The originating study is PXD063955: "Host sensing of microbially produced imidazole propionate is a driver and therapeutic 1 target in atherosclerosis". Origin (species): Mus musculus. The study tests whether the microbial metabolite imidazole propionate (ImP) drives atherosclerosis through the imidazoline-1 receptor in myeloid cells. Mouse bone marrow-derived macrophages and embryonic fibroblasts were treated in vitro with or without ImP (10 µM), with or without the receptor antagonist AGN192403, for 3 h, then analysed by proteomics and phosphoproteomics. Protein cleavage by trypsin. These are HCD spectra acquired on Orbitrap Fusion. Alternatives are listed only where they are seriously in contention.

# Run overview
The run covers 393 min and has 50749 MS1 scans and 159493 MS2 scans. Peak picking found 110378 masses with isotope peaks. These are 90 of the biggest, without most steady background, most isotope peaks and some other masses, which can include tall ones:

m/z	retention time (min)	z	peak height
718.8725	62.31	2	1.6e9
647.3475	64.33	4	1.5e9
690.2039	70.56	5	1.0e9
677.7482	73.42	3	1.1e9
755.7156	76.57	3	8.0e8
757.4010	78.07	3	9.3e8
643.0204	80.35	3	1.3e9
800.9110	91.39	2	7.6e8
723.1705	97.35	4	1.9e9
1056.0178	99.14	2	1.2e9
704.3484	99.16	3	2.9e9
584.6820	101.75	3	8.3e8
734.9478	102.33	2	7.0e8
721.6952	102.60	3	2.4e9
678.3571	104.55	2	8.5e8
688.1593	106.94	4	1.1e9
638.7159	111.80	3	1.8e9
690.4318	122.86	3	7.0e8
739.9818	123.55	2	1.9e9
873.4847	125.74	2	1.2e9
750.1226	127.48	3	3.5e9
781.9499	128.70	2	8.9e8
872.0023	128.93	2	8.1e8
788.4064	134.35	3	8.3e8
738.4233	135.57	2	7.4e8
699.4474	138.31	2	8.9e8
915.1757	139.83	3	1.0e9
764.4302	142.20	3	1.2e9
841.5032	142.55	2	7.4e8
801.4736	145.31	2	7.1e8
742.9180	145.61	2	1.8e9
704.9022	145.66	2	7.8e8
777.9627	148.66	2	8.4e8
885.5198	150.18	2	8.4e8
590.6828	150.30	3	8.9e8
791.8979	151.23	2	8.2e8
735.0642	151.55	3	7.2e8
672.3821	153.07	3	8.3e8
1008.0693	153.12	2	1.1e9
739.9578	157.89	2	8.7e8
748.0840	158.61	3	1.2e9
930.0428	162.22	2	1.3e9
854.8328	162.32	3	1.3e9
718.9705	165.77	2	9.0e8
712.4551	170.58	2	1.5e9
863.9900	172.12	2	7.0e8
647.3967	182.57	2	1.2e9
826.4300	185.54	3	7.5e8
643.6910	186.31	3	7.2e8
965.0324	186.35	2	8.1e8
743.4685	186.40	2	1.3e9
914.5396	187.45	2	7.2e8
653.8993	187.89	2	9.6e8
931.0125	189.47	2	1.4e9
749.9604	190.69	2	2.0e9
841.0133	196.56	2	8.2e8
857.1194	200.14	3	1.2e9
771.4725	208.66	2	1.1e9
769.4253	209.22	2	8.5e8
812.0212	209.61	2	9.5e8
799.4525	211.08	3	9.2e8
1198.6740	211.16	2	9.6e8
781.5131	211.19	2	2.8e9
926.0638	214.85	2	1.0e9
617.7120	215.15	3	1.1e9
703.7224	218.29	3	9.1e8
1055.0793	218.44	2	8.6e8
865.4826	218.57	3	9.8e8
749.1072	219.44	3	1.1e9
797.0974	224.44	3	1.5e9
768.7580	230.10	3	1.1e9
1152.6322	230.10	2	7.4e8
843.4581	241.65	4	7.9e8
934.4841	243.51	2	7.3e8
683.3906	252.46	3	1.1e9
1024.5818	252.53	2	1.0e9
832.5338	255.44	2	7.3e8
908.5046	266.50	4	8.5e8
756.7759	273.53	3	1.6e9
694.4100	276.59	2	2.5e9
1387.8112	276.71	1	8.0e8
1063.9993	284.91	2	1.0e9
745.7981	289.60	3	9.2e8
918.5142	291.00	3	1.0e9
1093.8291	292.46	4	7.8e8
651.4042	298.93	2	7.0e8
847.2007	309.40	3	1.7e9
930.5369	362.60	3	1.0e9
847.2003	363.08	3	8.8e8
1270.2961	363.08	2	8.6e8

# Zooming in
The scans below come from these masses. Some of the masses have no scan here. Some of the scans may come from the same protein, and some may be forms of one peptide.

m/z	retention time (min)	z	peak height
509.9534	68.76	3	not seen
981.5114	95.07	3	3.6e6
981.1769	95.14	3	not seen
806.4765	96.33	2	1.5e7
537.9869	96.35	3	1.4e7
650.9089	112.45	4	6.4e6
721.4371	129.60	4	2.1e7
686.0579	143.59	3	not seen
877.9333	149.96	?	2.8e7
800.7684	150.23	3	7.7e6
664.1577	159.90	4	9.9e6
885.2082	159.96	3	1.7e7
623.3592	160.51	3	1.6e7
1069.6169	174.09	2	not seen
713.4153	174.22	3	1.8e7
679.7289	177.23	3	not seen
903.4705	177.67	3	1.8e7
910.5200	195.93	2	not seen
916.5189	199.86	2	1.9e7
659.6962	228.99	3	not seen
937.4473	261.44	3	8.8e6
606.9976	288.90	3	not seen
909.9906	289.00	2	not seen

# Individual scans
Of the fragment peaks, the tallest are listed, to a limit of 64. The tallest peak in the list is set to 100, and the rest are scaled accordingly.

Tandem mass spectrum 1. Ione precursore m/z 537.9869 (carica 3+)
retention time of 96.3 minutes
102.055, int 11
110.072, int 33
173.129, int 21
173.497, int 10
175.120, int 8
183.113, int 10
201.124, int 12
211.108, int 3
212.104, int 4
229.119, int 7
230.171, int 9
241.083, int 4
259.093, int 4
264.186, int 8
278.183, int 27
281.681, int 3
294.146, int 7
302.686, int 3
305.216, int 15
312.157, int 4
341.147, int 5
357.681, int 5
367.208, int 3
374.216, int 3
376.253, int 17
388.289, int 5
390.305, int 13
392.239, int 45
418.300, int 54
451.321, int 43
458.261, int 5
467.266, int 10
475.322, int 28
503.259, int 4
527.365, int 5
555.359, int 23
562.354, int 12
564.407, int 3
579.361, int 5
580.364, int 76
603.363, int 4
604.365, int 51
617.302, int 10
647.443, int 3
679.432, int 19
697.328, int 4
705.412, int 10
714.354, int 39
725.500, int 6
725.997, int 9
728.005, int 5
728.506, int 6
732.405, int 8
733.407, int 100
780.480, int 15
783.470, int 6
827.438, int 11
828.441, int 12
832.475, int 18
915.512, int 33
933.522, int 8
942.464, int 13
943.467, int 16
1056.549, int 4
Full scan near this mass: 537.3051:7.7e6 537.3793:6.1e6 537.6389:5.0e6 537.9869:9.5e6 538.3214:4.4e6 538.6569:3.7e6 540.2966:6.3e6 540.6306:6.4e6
Match: [TMTpro]-AVEEVTVEK[TMTpro], secure
Fragment assignments:
ion	m/z
Imm-E	102.055
VT-CO internal	173.129
VT-H2O internal	183.113
VT internal	201.124
VE-H2O internal	211.108
VE internal	229.119
EE-H2O internal	241.083
EE internal	259.093
y_2-H2O^2	281.681
intact tag	305.216
b_1	376.253
y_1	451.321
b_2	475.322
y_2-H2O	562.354
y_2	580.364
b_3	604.365
y_3	679.432
a_4	705.412
b_4	733.407
y_4	780.480
b_5	832.475
b_6-H2O	915.512
b_6	933.522
Likely also present: [TMTpro]-IHIDLPNEQAR (3+, m/z 537.30): y_1 175.120, y_3 374.216, y_4 503.259, b_2 555.359, y_5 617.302, y_6 714.354, b_4 783.470, y_7 827.438, y_8 942.464

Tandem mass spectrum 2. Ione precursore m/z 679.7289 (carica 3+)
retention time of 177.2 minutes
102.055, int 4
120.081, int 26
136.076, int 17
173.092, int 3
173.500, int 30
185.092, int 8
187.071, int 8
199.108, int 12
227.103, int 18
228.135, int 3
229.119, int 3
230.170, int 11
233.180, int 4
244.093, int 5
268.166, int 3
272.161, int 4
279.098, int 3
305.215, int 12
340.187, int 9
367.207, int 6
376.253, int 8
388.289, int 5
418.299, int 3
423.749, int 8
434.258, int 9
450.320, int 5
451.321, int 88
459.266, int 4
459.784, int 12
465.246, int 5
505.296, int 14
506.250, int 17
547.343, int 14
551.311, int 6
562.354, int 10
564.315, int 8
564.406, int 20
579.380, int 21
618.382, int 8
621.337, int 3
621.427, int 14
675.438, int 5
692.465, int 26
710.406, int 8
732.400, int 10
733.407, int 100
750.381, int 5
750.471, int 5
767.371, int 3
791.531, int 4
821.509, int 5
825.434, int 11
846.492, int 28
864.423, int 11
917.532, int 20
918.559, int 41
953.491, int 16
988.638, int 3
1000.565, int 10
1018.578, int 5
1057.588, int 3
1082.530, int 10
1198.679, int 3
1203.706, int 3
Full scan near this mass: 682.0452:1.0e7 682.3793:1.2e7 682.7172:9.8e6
Match: [TMTpro]-AELDIATTPELQK[TMTpro], secure
Fragment assignments:
ion	m/z
Imm-E	102.055
AT internal	173.092
TP internal	199.108
PE internal	227.103
LD internal	229.119
intact tag	305.215
PEL internal	340.187
b_1	376.253
y_1	451.321
y_5^2	459.784
b_2	505.296
y_2-NH3	562.354
y_2	579.380
b_3	618.382
y_3-NH3	675.438
y_3	692.465
y_10^2	710.406
b_4	733.407
y_4	821.509
b_5	846.492
b_6	917.532
y_5	918.559
b_7-H2O	1000.565
b_7	1018.578
Likely also present: [TMTpro]-EIYDQFGEEGLK[TMTpro] (3+, m/z 679.37): b_2 547.343, y_2 564.406, y_3 621.427, y_4 750.471, b_4 825.434, b_5 953.491

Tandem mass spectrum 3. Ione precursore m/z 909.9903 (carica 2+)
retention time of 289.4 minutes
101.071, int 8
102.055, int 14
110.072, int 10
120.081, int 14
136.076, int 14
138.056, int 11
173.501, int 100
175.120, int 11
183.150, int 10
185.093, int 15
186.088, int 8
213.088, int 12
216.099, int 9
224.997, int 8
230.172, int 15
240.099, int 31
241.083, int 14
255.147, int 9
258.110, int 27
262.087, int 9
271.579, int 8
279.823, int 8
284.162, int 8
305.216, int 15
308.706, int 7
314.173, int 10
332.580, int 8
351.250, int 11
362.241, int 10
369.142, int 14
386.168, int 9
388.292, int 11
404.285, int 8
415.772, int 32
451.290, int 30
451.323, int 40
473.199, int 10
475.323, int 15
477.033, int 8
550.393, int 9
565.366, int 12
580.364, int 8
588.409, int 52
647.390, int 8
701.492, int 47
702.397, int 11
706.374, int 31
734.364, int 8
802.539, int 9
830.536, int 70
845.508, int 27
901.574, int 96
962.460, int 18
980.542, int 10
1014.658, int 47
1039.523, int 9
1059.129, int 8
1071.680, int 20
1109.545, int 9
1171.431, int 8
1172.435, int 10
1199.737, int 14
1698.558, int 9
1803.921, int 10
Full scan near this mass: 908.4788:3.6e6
Match: [TMTpro]-GLLLEALGQEQEAGS, secure
Fragment assignments:
ion	m/z
Imm-Q	101.071
Imm-E	102.055
y_3-H2O	216.099
EAG-H2O internal	240.099
EAG internal	258.110
intact tag	305.216
LEA internal	314.173
b_1	362.241
QEQ internal	386.168
y_5-H2O	473.199
b_2	475.323
b_3	588.409
b_4	701.492
a_5	802.539
b_5	830.536
b_6	901.574
b_7	1014.658
b_8	1071.680
b_9	1199.737

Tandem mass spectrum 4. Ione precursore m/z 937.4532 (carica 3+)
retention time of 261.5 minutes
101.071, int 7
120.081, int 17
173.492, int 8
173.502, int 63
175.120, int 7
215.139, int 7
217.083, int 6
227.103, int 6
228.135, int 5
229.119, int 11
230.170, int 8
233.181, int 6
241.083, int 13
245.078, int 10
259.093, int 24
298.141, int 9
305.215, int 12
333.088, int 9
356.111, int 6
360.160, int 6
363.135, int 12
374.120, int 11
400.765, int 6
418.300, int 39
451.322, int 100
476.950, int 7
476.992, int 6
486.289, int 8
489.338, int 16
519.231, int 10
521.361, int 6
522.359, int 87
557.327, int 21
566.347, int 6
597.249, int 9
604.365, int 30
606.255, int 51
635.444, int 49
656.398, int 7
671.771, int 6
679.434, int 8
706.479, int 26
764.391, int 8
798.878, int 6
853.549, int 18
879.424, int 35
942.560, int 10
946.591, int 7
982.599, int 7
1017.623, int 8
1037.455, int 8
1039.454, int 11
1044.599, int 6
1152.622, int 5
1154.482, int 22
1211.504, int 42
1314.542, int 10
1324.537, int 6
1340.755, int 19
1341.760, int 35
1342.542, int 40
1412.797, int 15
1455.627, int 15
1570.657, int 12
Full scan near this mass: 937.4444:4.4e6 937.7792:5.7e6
Match: [TMTpro]-LADC[Carbamidomethyl]DC[Carbamidomethyl]DGMLDEEEFALAK[TMTpro], probable
Fragment assignments:
ion	m/z
Imm-F	120.081
DE-CO internal	217.083
LD internal	229.119
EE-H2O internal	241.083
DE internal	245.078
EE internal	259.093
intact tag	305.215
C[Carbamidomethyl]DG internal	333.088
DEE-H2O internal	356.111
MLD internal	360.160
DEE internal	374.120
b_1	418.300
y_1	451.322
b_2	489.338
y_2	522.359
b_3	604.365
y_3	635.444
y_4	706.479
b_4	764.391
y_5	853.549
b_5	879.424
y_6	982.599
b_6	1039.454
b_7	1154.482
b_8	1211.504
a_9	1314.542
b_9-H2O	1324.537
b_9	1342.542
b_10	1455.627
b_11	1570.657

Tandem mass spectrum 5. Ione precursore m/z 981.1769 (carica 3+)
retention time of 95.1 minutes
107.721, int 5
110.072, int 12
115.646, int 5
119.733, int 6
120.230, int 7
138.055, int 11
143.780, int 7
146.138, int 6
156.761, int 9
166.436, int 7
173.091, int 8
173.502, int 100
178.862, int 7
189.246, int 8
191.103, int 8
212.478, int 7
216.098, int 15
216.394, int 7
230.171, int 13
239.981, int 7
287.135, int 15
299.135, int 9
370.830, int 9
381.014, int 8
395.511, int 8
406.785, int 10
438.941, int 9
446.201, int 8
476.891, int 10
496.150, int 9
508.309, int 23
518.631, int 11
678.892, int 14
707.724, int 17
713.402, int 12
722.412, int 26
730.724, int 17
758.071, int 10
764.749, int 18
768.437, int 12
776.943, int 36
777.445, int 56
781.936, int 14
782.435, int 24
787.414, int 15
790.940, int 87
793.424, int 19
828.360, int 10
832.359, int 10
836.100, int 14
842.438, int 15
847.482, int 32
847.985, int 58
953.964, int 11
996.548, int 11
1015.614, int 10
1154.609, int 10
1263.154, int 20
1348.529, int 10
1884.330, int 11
Match: [TMTpro]-YK[TMTpro]DNLNSHLPSNQSTSELNTA, probable
Fragment assignments:
ion	m/z
Imm-H	110.072
y_2-H2O	173.091
y_2	191.103
y_3-H2O	287.135
PSN internal	299.135
b_3^2	508.309
b_6^2	678.892
b_7-H2O^2	713.402
b_7^2	722.412
b_8-H2O^2	781.936
b_8-NH3^2	782.435
b_8^2	790.940
b_9^2	847.482
b_9^2+i	847.985
b_12^2	996.548
b_3	1015.614
b_15^2	1154.609

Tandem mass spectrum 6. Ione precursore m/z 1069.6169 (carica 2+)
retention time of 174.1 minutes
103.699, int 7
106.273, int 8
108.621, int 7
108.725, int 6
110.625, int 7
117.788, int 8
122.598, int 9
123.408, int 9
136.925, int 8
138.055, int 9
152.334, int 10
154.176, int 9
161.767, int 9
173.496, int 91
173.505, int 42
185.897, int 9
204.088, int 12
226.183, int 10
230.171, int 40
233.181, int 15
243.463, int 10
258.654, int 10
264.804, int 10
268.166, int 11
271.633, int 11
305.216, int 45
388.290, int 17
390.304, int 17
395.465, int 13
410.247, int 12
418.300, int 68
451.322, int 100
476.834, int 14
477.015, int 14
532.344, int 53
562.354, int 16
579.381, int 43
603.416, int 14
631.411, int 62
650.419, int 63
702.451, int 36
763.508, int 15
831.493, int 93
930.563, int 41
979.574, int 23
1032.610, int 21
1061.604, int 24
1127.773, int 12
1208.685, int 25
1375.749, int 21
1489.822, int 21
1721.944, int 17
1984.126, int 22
Match: [TMTpro]-LNVAEVTQSEIAQK[TMTpro], secure
Fragment assignments:
ion	m/z
intact tag	305.216
a_1	390.304
b_1	418.300
y_1	451.322
b_2	532.344
y_2-NH3	562.354
y_2	579.381
a_3	603.416
b_3	631.411
y_3	650.419
b_4	702.451
y_4	763.508
b_5	831.493
b_6	930.563
y_6	979.574
y_8	1208.685
b_10	1375.749
y_11-H2O	1489.822

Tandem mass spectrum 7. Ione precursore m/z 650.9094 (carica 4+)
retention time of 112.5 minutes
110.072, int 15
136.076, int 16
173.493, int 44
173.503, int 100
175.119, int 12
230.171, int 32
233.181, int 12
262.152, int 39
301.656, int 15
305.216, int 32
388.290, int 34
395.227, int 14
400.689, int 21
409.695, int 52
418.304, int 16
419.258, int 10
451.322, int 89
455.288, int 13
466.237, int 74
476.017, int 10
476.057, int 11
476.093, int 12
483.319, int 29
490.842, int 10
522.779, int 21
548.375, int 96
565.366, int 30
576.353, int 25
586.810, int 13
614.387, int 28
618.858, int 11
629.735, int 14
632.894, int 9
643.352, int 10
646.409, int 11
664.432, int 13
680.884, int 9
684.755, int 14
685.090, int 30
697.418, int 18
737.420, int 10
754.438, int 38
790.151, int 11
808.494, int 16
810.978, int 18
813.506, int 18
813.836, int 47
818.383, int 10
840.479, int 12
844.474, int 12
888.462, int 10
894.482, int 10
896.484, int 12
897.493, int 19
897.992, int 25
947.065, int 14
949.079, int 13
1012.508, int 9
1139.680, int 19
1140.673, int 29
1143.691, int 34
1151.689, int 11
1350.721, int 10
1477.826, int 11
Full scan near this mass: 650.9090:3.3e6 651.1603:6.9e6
Match: [TMTpro]-LK[TMTpro]N[Deamidated]GELENIK[TMTpro]PK[TMTpro], secure
Fragment assignments:
ion	m/z
intact tag	305.216
b_1	418.304
y_1	451.322
b_3^2	483.319
y_3^2	490.842
y_2	548.375
b_5^2	576.353
b_6^2	632.894
precursor-H2O^4	646.409
b_10^3	685.090
b_7^2	697.418
b_8^2	754.438
b_9^2	810.978
b_5	1151.689

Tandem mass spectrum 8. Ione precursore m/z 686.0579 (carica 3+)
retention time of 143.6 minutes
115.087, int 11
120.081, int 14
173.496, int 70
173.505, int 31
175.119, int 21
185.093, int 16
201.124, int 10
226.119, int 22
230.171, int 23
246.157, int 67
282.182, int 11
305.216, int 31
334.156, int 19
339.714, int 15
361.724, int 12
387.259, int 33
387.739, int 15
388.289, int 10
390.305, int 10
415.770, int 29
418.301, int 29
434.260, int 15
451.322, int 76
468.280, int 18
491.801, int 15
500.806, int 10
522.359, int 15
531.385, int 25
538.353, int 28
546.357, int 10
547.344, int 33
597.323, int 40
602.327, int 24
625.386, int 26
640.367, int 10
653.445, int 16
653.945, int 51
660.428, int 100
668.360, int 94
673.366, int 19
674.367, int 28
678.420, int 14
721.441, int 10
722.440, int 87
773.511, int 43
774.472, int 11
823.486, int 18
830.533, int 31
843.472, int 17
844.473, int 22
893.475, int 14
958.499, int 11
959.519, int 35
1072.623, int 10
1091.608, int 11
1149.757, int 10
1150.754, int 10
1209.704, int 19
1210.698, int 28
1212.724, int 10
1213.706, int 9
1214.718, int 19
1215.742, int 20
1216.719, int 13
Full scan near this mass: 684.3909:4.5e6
Match: [TMTpro]-EILLGC[Carbamidomethyl]TAATPSSK[TMTpro], secure
Fragment assignments:
ion	m/z
intact tag	305.216
y_4^2	361.724
b_1	434.260
y_1	451.322
y_2	538.353
b_2	547.344
y_3	625.386
b_3	660.428
y_4	722.440
b_4	773.511
y_5	823.486
b_5	830.533
b_7	1091.608
Likely also present: [TMTpro]-YEAPQTTDGLAGALDAR (3+, m/z 685.02): y_1 175.119, y_2 246.157, b_2 597.323, y_6 602.327, b_3 668.360, y_7 673.366, y_9 843.472, b_5 893.475, y_10 958.499

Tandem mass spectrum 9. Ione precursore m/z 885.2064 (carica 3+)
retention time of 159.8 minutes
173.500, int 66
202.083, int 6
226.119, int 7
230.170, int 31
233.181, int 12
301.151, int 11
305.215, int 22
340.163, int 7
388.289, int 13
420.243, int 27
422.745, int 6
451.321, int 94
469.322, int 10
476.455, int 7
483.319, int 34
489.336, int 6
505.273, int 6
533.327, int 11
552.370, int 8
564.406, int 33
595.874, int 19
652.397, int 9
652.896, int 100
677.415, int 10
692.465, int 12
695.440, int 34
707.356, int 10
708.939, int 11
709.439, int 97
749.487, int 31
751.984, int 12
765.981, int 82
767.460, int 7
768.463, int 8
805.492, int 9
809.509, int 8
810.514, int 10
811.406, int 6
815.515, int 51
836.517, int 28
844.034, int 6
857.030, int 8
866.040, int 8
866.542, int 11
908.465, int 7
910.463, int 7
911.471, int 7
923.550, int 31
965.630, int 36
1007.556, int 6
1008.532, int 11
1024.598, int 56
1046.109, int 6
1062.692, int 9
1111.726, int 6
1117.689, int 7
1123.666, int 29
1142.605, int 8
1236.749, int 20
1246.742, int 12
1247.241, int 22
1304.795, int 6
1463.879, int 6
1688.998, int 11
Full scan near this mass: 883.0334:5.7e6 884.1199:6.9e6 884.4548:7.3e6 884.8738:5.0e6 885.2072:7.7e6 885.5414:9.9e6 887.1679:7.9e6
Match: [TMTpro]-DLK[TMTpro]PQNILVTSSGQIK[TMTpro], secure
Fragment assignments:
ion	m/z
PQ internal	226.119
intact tag	305.215
PQN internal	340.163
b_1	420.243
y_1	451.321
b_3^2	483.319
b_2	533.327
y_2	564.406
b_5^2	595.874
b_6^2	652.896
y_3	692.465
b_7^2	709.439
y_4	749.487
b_8^2	765.981
b_9^2	815.515
y_5	836.517
b_10-H2O^2	857.030
b_10^2	866.040
b_10^2+i	866.542
y_6	923.550
b_3	965.630
y_7	1024.598
b_4	1062.692
y_15^2	1117.689
y_8	1123.666
y_9	1236.749
b_6	1304.795
y_11	1463.879
y_13	1688.998

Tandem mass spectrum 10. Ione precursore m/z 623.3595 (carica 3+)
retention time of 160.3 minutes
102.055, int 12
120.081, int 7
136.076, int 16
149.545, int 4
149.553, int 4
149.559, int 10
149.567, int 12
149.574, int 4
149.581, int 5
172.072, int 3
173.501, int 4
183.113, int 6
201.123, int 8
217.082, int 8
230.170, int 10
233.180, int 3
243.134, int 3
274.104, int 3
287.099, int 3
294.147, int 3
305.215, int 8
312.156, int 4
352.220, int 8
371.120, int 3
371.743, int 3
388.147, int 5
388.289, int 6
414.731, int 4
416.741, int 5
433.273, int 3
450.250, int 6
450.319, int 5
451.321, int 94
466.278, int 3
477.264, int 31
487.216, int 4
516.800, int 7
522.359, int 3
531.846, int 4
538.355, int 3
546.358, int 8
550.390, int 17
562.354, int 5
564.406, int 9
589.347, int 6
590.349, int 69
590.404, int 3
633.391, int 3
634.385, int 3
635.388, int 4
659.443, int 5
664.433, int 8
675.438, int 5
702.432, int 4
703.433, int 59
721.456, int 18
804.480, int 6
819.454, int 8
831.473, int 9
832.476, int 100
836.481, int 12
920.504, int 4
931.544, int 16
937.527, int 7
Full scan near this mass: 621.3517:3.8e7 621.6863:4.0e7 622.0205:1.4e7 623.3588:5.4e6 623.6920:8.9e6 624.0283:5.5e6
Match: [TMTpro]-GDLLEVTDGNVK[TMTpro], secure
Fragment assignments:
ion	m/z
Imm-E	102.055
GN internal	172.072
VT-H2O internal	183.113
VT internal	201.123
TD internal	217.082
LE internal	243.134
TDG internal	274.104
DGN internal	287.099
intact tag	305.215
TDGN internal	388.147
y_1	451.321
b_2	477.264
y_2	550.390
a_3	562.354
b_3	590.349
y_3	664.433
a_4	675.438
b_4	703.433
y_4	721.456
a_5	804.480
y_5-NH3	819.454
b_5	832.476
y_5	836.481
y_6-NH3	920.504
b_6	931.544
y_6	937.527

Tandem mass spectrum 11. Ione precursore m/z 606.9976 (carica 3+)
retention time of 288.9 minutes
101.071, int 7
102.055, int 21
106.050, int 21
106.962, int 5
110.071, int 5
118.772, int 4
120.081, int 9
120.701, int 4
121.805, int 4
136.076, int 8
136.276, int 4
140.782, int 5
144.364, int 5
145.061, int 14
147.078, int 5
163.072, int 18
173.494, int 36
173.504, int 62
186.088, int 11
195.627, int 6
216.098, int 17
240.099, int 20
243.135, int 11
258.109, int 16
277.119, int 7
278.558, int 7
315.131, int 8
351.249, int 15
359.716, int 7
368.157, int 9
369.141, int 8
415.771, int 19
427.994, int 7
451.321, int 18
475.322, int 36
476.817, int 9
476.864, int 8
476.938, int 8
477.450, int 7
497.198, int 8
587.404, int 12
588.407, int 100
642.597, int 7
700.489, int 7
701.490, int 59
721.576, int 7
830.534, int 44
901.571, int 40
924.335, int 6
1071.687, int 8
Same neutral mass as scan 3, in a different charge state and at about the same time. Shared peaks include scan 3's b_2, b_3, b_4, b_5, b_6 and b_8.
Match: [TMTpro]-GLLLEALGQEQEAGS, secure
Fragment assignments:
ion	m/z
Imm-Q	101.071
Imm-E	102.055
y_1	106.050
y_2-H2O	145.061
y_2	163.072
GQ internal	186.088
y_3-H2O	216.098
QE-H2O internal	240.099
LE internal	243.135
QE internal	258.109
GQE internal	315.131
b_2	475.322
b_3	588.407
b_4	701.490
b_5	830.534
b_6	901.571
b_8	1071.687

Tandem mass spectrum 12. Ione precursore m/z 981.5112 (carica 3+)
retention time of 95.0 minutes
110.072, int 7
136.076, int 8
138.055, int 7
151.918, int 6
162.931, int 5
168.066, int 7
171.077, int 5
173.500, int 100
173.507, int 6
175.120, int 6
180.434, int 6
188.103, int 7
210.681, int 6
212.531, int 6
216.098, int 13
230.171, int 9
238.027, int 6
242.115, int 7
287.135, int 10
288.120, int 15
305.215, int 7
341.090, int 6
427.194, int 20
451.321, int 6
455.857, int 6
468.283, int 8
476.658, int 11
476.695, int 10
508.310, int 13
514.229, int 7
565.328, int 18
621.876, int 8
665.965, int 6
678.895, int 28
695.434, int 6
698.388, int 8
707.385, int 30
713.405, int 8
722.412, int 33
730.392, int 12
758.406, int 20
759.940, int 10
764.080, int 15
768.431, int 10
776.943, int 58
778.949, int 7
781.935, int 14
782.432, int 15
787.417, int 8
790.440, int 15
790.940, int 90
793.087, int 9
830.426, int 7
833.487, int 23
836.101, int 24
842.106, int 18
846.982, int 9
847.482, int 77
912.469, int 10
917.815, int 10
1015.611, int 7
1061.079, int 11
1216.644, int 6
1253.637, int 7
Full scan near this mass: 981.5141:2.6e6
Match: [TMTpro]-YK[TMTpro]DNLNSHLPSNQSTSELNTA selected as M+1, favoured; [TMTpro]-YK[TMTpro]DNLNSHLPSN[Deamidated]QSTSELNTA, outside chance
A deamidated peptide is hard to tell from a heavier isotope of the unmodified one.
Fragment assignments, taking the likeliest candidate:
ion	m/z
Imm-H	110.072
Imm-Y	136.076
y_3-H2O	287.135
y_3-NH3	288.120
intact tag	305.215
PSNQ internal	427.194
b_1	468.283
b_3^2	508.310
PSNQS internal	514.229
b_4^2	565.328
b_5^2	621.876
b_6^2	678.895
b_7-H2O^2	713.405
b_7^2	722.412
b_8-H2O^2	781.935
b_8-NH3^2	782.432
b_8^2	790.940
b_9^2	847.482
b_3	1015.611

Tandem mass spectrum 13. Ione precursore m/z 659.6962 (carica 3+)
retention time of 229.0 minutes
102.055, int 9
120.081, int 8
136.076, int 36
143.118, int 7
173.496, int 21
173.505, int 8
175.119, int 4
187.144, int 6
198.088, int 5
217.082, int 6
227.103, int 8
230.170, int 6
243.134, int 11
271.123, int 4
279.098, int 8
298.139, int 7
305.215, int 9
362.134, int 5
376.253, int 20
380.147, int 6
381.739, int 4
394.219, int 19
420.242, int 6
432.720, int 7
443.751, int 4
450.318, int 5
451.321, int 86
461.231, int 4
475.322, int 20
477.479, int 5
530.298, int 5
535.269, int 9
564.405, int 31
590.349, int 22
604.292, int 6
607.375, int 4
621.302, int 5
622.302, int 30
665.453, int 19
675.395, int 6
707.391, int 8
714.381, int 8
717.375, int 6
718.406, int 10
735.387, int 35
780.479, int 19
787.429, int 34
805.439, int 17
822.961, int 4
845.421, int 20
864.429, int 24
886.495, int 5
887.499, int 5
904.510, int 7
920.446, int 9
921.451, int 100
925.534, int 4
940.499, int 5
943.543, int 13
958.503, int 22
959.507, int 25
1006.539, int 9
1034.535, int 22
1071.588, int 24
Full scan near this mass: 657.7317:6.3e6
Match: [TMTpro]-DDSIEGIYDTLK[TMTpro], secure
Fragment assignments:
ion	m/z
Imm-E	102.055
Imm-Y	136.076
DT internal	217.082
IE internal	243.134
YD internal	279.098
intact tag	305.215
YDT-H2O internal	362.134
YDT internal	380.147
y_4-H2O^2	381.739
b_1	420.242
y_1	451.321
b_2	535.269
y_2	564.405
b_3-H2O	604.292
b_3	622.302
y_3	665.453
a_4	707.391
b_4-H2O	717.375
b_4	735.387
y_4	780.479
b_5	864.429
b_6	921.451
y_5-H2O	925.534
y_5	943.543
a_7	1006.539
b_7	1034.535

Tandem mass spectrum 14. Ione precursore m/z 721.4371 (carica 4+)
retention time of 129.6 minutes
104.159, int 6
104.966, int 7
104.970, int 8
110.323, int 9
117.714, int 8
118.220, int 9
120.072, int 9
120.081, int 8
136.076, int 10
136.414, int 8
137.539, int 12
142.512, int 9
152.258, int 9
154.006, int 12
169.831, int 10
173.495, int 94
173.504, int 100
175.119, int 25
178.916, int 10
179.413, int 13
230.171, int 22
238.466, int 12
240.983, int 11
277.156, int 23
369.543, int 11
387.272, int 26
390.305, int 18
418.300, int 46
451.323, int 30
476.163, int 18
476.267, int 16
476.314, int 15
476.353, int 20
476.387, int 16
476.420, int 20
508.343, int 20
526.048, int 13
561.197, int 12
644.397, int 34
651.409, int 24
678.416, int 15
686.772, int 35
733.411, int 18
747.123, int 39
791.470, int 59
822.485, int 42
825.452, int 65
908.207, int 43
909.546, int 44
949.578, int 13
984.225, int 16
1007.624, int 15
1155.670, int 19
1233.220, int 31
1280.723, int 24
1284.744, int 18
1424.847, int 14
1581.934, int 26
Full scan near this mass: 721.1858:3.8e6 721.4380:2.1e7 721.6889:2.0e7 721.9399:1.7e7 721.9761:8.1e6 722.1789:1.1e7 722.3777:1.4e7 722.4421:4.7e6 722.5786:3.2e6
Match: [TMTpro]-LPEPQK[TMTpro]PQVK[TMTpro]PPEDIVR, probable
Fragment assignments:
ion	m/z
y_1	175.119
y_3	387.272
a_1	390.305
b_1	418.300
b_3	644.397
b_6^2	651.409
b_10^3	686.772
y_14^3	747.123
y_11^2	791.470
y_16^3	822.485
y_7	825.452
y_12^2	1007.624
y_16^2	1233.220
y_11	1581.934

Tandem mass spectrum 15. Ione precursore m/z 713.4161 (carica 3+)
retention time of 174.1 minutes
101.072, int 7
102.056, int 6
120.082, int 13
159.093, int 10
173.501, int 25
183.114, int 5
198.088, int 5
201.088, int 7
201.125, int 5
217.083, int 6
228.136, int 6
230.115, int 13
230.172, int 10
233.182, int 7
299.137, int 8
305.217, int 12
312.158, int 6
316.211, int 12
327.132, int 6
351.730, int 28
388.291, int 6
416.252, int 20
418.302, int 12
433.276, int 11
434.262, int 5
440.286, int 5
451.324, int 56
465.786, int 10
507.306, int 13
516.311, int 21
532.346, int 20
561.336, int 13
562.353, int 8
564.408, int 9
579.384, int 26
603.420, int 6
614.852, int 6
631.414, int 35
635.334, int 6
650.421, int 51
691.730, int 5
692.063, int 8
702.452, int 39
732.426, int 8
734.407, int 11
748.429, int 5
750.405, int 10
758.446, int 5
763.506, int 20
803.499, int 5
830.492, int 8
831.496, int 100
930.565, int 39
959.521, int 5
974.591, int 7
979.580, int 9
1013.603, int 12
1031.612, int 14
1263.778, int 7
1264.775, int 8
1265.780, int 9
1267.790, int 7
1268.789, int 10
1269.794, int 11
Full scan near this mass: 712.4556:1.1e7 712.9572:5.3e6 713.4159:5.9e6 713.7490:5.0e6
Same neutral mass as scan 6, in a different charge state and at about the same time. Shared peaks include that scan's b_4, b_5, b_6, y_1, y_2, y_3, y_4 and y_6.
Match: [TMTpro]-LNVAEVTQSEIAQK[TMTpro], secure
Fragment assignments:
ion	m/z
Imm-Q	101.072
Imm-E	102.056
VT-H2O internal	183.114
AE internal	201.088
VT internal	201.125
SE internal	217.083
TQ internal	230.115
intact tag	305.217
b_1	418.302
y_1	451.324
b_2	532.346
y_2-NH3	562.353
y_2	579.384
a_3	603.420
b_3	631.414
y_3	650.421
b_4	702.452
y_4	763.506
a_5	803.499
b_5	831.496
b_6	930.565
y_6	979.580
b_7-H2O	1013.603
b_7	1031.612

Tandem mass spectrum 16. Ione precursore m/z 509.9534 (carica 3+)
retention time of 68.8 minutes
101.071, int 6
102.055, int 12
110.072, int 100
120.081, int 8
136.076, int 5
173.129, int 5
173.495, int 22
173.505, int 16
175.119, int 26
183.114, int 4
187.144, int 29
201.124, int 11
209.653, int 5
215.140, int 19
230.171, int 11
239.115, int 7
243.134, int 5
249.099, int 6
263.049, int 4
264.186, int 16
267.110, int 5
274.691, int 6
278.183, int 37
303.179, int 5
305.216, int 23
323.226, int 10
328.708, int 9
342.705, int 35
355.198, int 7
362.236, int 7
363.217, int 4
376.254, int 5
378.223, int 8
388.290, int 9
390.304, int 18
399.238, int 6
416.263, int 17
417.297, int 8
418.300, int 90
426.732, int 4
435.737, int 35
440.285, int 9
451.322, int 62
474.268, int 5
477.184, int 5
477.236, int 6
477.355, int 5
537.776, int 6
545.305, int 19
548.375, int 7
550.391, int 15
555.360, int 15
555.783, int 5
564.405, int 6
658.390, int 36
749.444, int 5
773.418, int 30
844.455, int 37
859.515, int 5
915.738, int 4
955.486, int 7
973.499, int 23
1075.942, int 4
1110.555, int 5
Match: [TMTpro]-LHEADLELQR, secure
Fragment assignments:
ion	m/z
Imm-Q	101.071
Imm-E	102.055
Imm-H	110.072
y_1	175.119
LE-CO internal	215.140
HE-CO internal	239.115
LE internal	243.134
HE-H2O internal	249.099
HE internal	267.110
b_2^2	278.183
y_2	303.179
intact tag	305.216
b_3^2	342.705
b_4^2	378.223
a_1	390.304
y_3-NH3	399.238
y_3	416.263
b_1	418.300
b_5-H2O^2	426.732
b_5^2	435.737
y_4	545.305
b_2	555.360
y_9^2	555.783
y_5	658.390
y_6	773.418
y_7	844.455
y_8-H2O	955.486
y_8	973.499
y_9	1110.555

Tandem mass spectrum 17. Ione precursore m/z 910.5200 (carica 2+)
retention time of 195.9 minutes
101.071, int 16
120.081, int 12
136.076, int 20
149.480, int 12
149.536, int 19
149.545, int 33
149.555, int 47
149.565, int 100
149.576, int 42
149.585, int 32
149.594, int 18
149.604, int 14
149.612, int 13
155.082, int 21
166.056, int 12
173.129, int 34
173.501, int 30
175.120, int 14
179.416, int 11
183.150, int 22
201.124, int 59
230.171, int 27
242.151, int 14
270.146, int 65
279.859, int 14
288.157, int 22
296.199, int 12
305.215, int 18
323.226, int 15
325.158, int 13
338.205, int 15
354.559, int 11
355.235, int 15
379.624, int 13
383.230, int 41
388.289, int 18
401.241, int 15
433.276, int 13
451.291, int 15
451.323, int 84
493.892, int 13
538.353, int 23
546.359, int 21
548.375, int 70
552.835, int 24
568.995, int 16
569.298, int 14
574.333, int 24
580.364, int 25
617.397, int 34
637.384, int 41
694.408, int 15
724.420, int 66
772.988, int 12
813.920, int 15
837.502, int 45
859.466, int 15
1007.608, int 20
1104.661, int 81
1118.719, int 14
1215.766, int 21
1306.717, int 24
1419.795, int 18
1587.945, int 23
Match: SISIIDSPGILSGEK[TMTpro], secure
Fragment assignments:
ion	m/z
a_2	173.129
b_2	201.124
b_3-H2O	270.146
b_3	288.157
intact tag	305.215
b_4-H2O	383.230
b_4	401.241
y_1	451.323
y_8^2	552.835
y_2	580.364
y_3	637.384
y_4	724.420
y_5	837.502
y_7	1007.608
y_8	1104.661
y_10	1306.717
y_11	1419.795

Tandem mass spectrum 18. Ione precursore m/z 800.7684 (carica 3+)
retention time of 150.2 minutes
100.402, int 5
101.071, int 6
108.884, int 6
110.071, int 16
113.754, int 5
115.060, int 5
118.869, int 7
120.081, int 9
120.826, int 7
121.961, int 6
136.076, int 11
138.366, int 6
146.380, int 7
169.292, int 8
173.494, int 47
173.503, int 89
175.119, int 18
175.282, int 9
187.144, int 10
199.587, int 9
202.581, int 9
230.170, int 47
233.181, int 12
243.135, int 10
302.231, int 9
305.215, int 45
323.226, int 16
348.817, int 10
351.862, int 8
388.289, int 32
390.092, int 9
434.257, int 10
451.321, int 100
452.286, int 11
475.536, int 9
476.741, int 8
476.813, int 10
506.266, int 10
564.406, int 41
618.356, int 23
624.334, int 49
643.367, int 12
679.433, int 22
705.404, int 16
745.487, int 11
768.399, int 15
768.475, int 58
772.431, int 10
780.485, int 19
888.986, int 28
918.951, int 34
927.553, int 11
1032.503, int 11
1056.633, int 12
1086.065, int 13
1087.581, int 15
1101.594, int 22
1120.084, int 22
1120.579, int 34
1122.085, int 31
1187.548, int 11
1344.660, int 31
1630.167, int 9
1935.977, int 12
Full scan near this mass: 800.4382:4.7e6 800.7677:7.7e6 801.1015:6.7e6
Match: [TMTpro]-FGDK[TMTpro]PC[Carbamidomethyl]C[Carbamidomethyl]FTDLK[TMTpro], secure
Fragment assignments:
ion	m/z
Imm-F	120.081
intact tag	305.215
y_1	451.321
b_1	452.286
y_2	564.406
b_3	624.334
y_3	679.433
y_4	780.485
y_9^2	888.986
b_10^2	918.951
y_5	927.553
b_4	1056.633
y_6	1087.581
y_8	1344.660

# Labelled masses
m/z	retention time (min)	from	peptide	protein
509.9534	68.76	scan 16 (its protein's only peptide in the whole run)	[TMTpro]-LHEADLELQR	Hook2 (rests on one peptide)
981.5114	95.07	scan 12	[TMTpro]-YK[TMTpro]DNLNSHLPSNQSTSELNTA selected as M+1 (uncertain)	Cdk6
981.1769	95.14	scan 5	[TMTpro]-YK[TMTpro]DNLNSHLPSNQSTSELNTA	Cdk6
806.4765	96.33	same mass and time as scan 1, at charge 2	[TMTpro]-AVEEVTVEK[TMTpro]	Tjp1
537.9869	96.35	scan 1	[TMTpro]-AVEEVTVEK[TMTpro]	Tjp1
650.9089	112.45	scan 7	[TMTpro]-LK[TMTpro]N[Deamidated]GELENIK[TMTpro]PK[TMTpro]	Pafah1b2
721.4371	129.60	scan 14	[TMTpro]-LPEPQK[TMTpro]PQVK[TMTpro]PPEDIVR	Tjp1
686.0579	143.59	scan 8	[TMTpro]-EILLGC[Carbamidomethyl]TAATPSSK[TMTpro]	Kdm3a
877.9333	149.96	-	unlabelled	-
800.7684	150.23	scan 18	[TMTpro]-FGDK[TMTpro]PC[Carbamidomethyl]C[Carbamidomethyl]FTDLK[TMTpro]	Naa25
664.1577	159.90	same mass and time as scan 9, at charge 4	[TMTpro]-DLK[TMTpro]PQNILVTSSGQIK[TMTpro]	Cdk6
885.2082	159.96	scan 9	[TMTpro]-DLK[TMTpro]PQNILVTSSGQIK[TMTpro]	Cdk6
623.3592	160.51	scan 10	[TMTpro]-GDLLEVTDGNVK[TMTpro]	Naa25
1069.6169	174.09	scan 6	[TMTpro]-LNVAEVTQSEIAQK[TMTpro]	Parva
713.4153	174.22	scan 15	[TMTpro]-LNVAEVTQSEIAQK[TMTpro]	Parva
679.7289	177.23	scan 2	[TMTpro]-AELDIATTPELQK[TMTpro]	Kdm3a
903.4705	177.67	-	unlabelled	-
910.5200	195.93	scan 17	SISIIDSPGILSGEK[TMTpro]	Ehd4
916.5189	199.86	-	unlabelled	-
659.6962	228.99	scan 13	[TMTpro]-DDSIEGIYDTLK[TMTpro]	Rrm1
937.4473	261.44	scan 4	[TMTpro]-LADC[Carbamidomethyl]DC[Carbamidomethyl]DGMLDEEEFALAK[TMTpro]	Ehd4
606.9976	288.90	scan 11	[TMTpro]-GLLLEALGQEQEAGS	Praf2
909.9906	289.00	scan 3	[TMTpro]-GLLLEALGQEQEAGS	Praf2

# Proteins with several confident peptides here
- Scans 1 and 14: 2 peptides of Tight junction protein 1 (Tjp1, P39447). These scans cover residues 366-374 and 1325-1341 of its 1745 residues.
- Scans 2 and 8: 2 peptides of Lysine-specific demethylase 3A (Kdm3a, Q6PCM1). These scans cover residues 299-312 and 427-439 of its 1323 residues.
- Scans 4 and 17: 2 peptides of EH domain-containing protein 4 (Ehd4, Q9EQP2). These scans cover residues 151-165 and 490-508 of its 541 residues.
- Scans 5, 9 and 12: 2 peptides of Cyclin-dependent kinase 6 (Cdk6, Q64261). These scans cover residues 145-160 and 306-326 of its 326 residues.
- Scans 10 and 18: 2 peptides of N-alpha-acetyltransferase 25, NatB auxiliary subunit (Naa25, Q8BWZ3). These scans cover residues 359-370 and 821-832 of its 972 residues.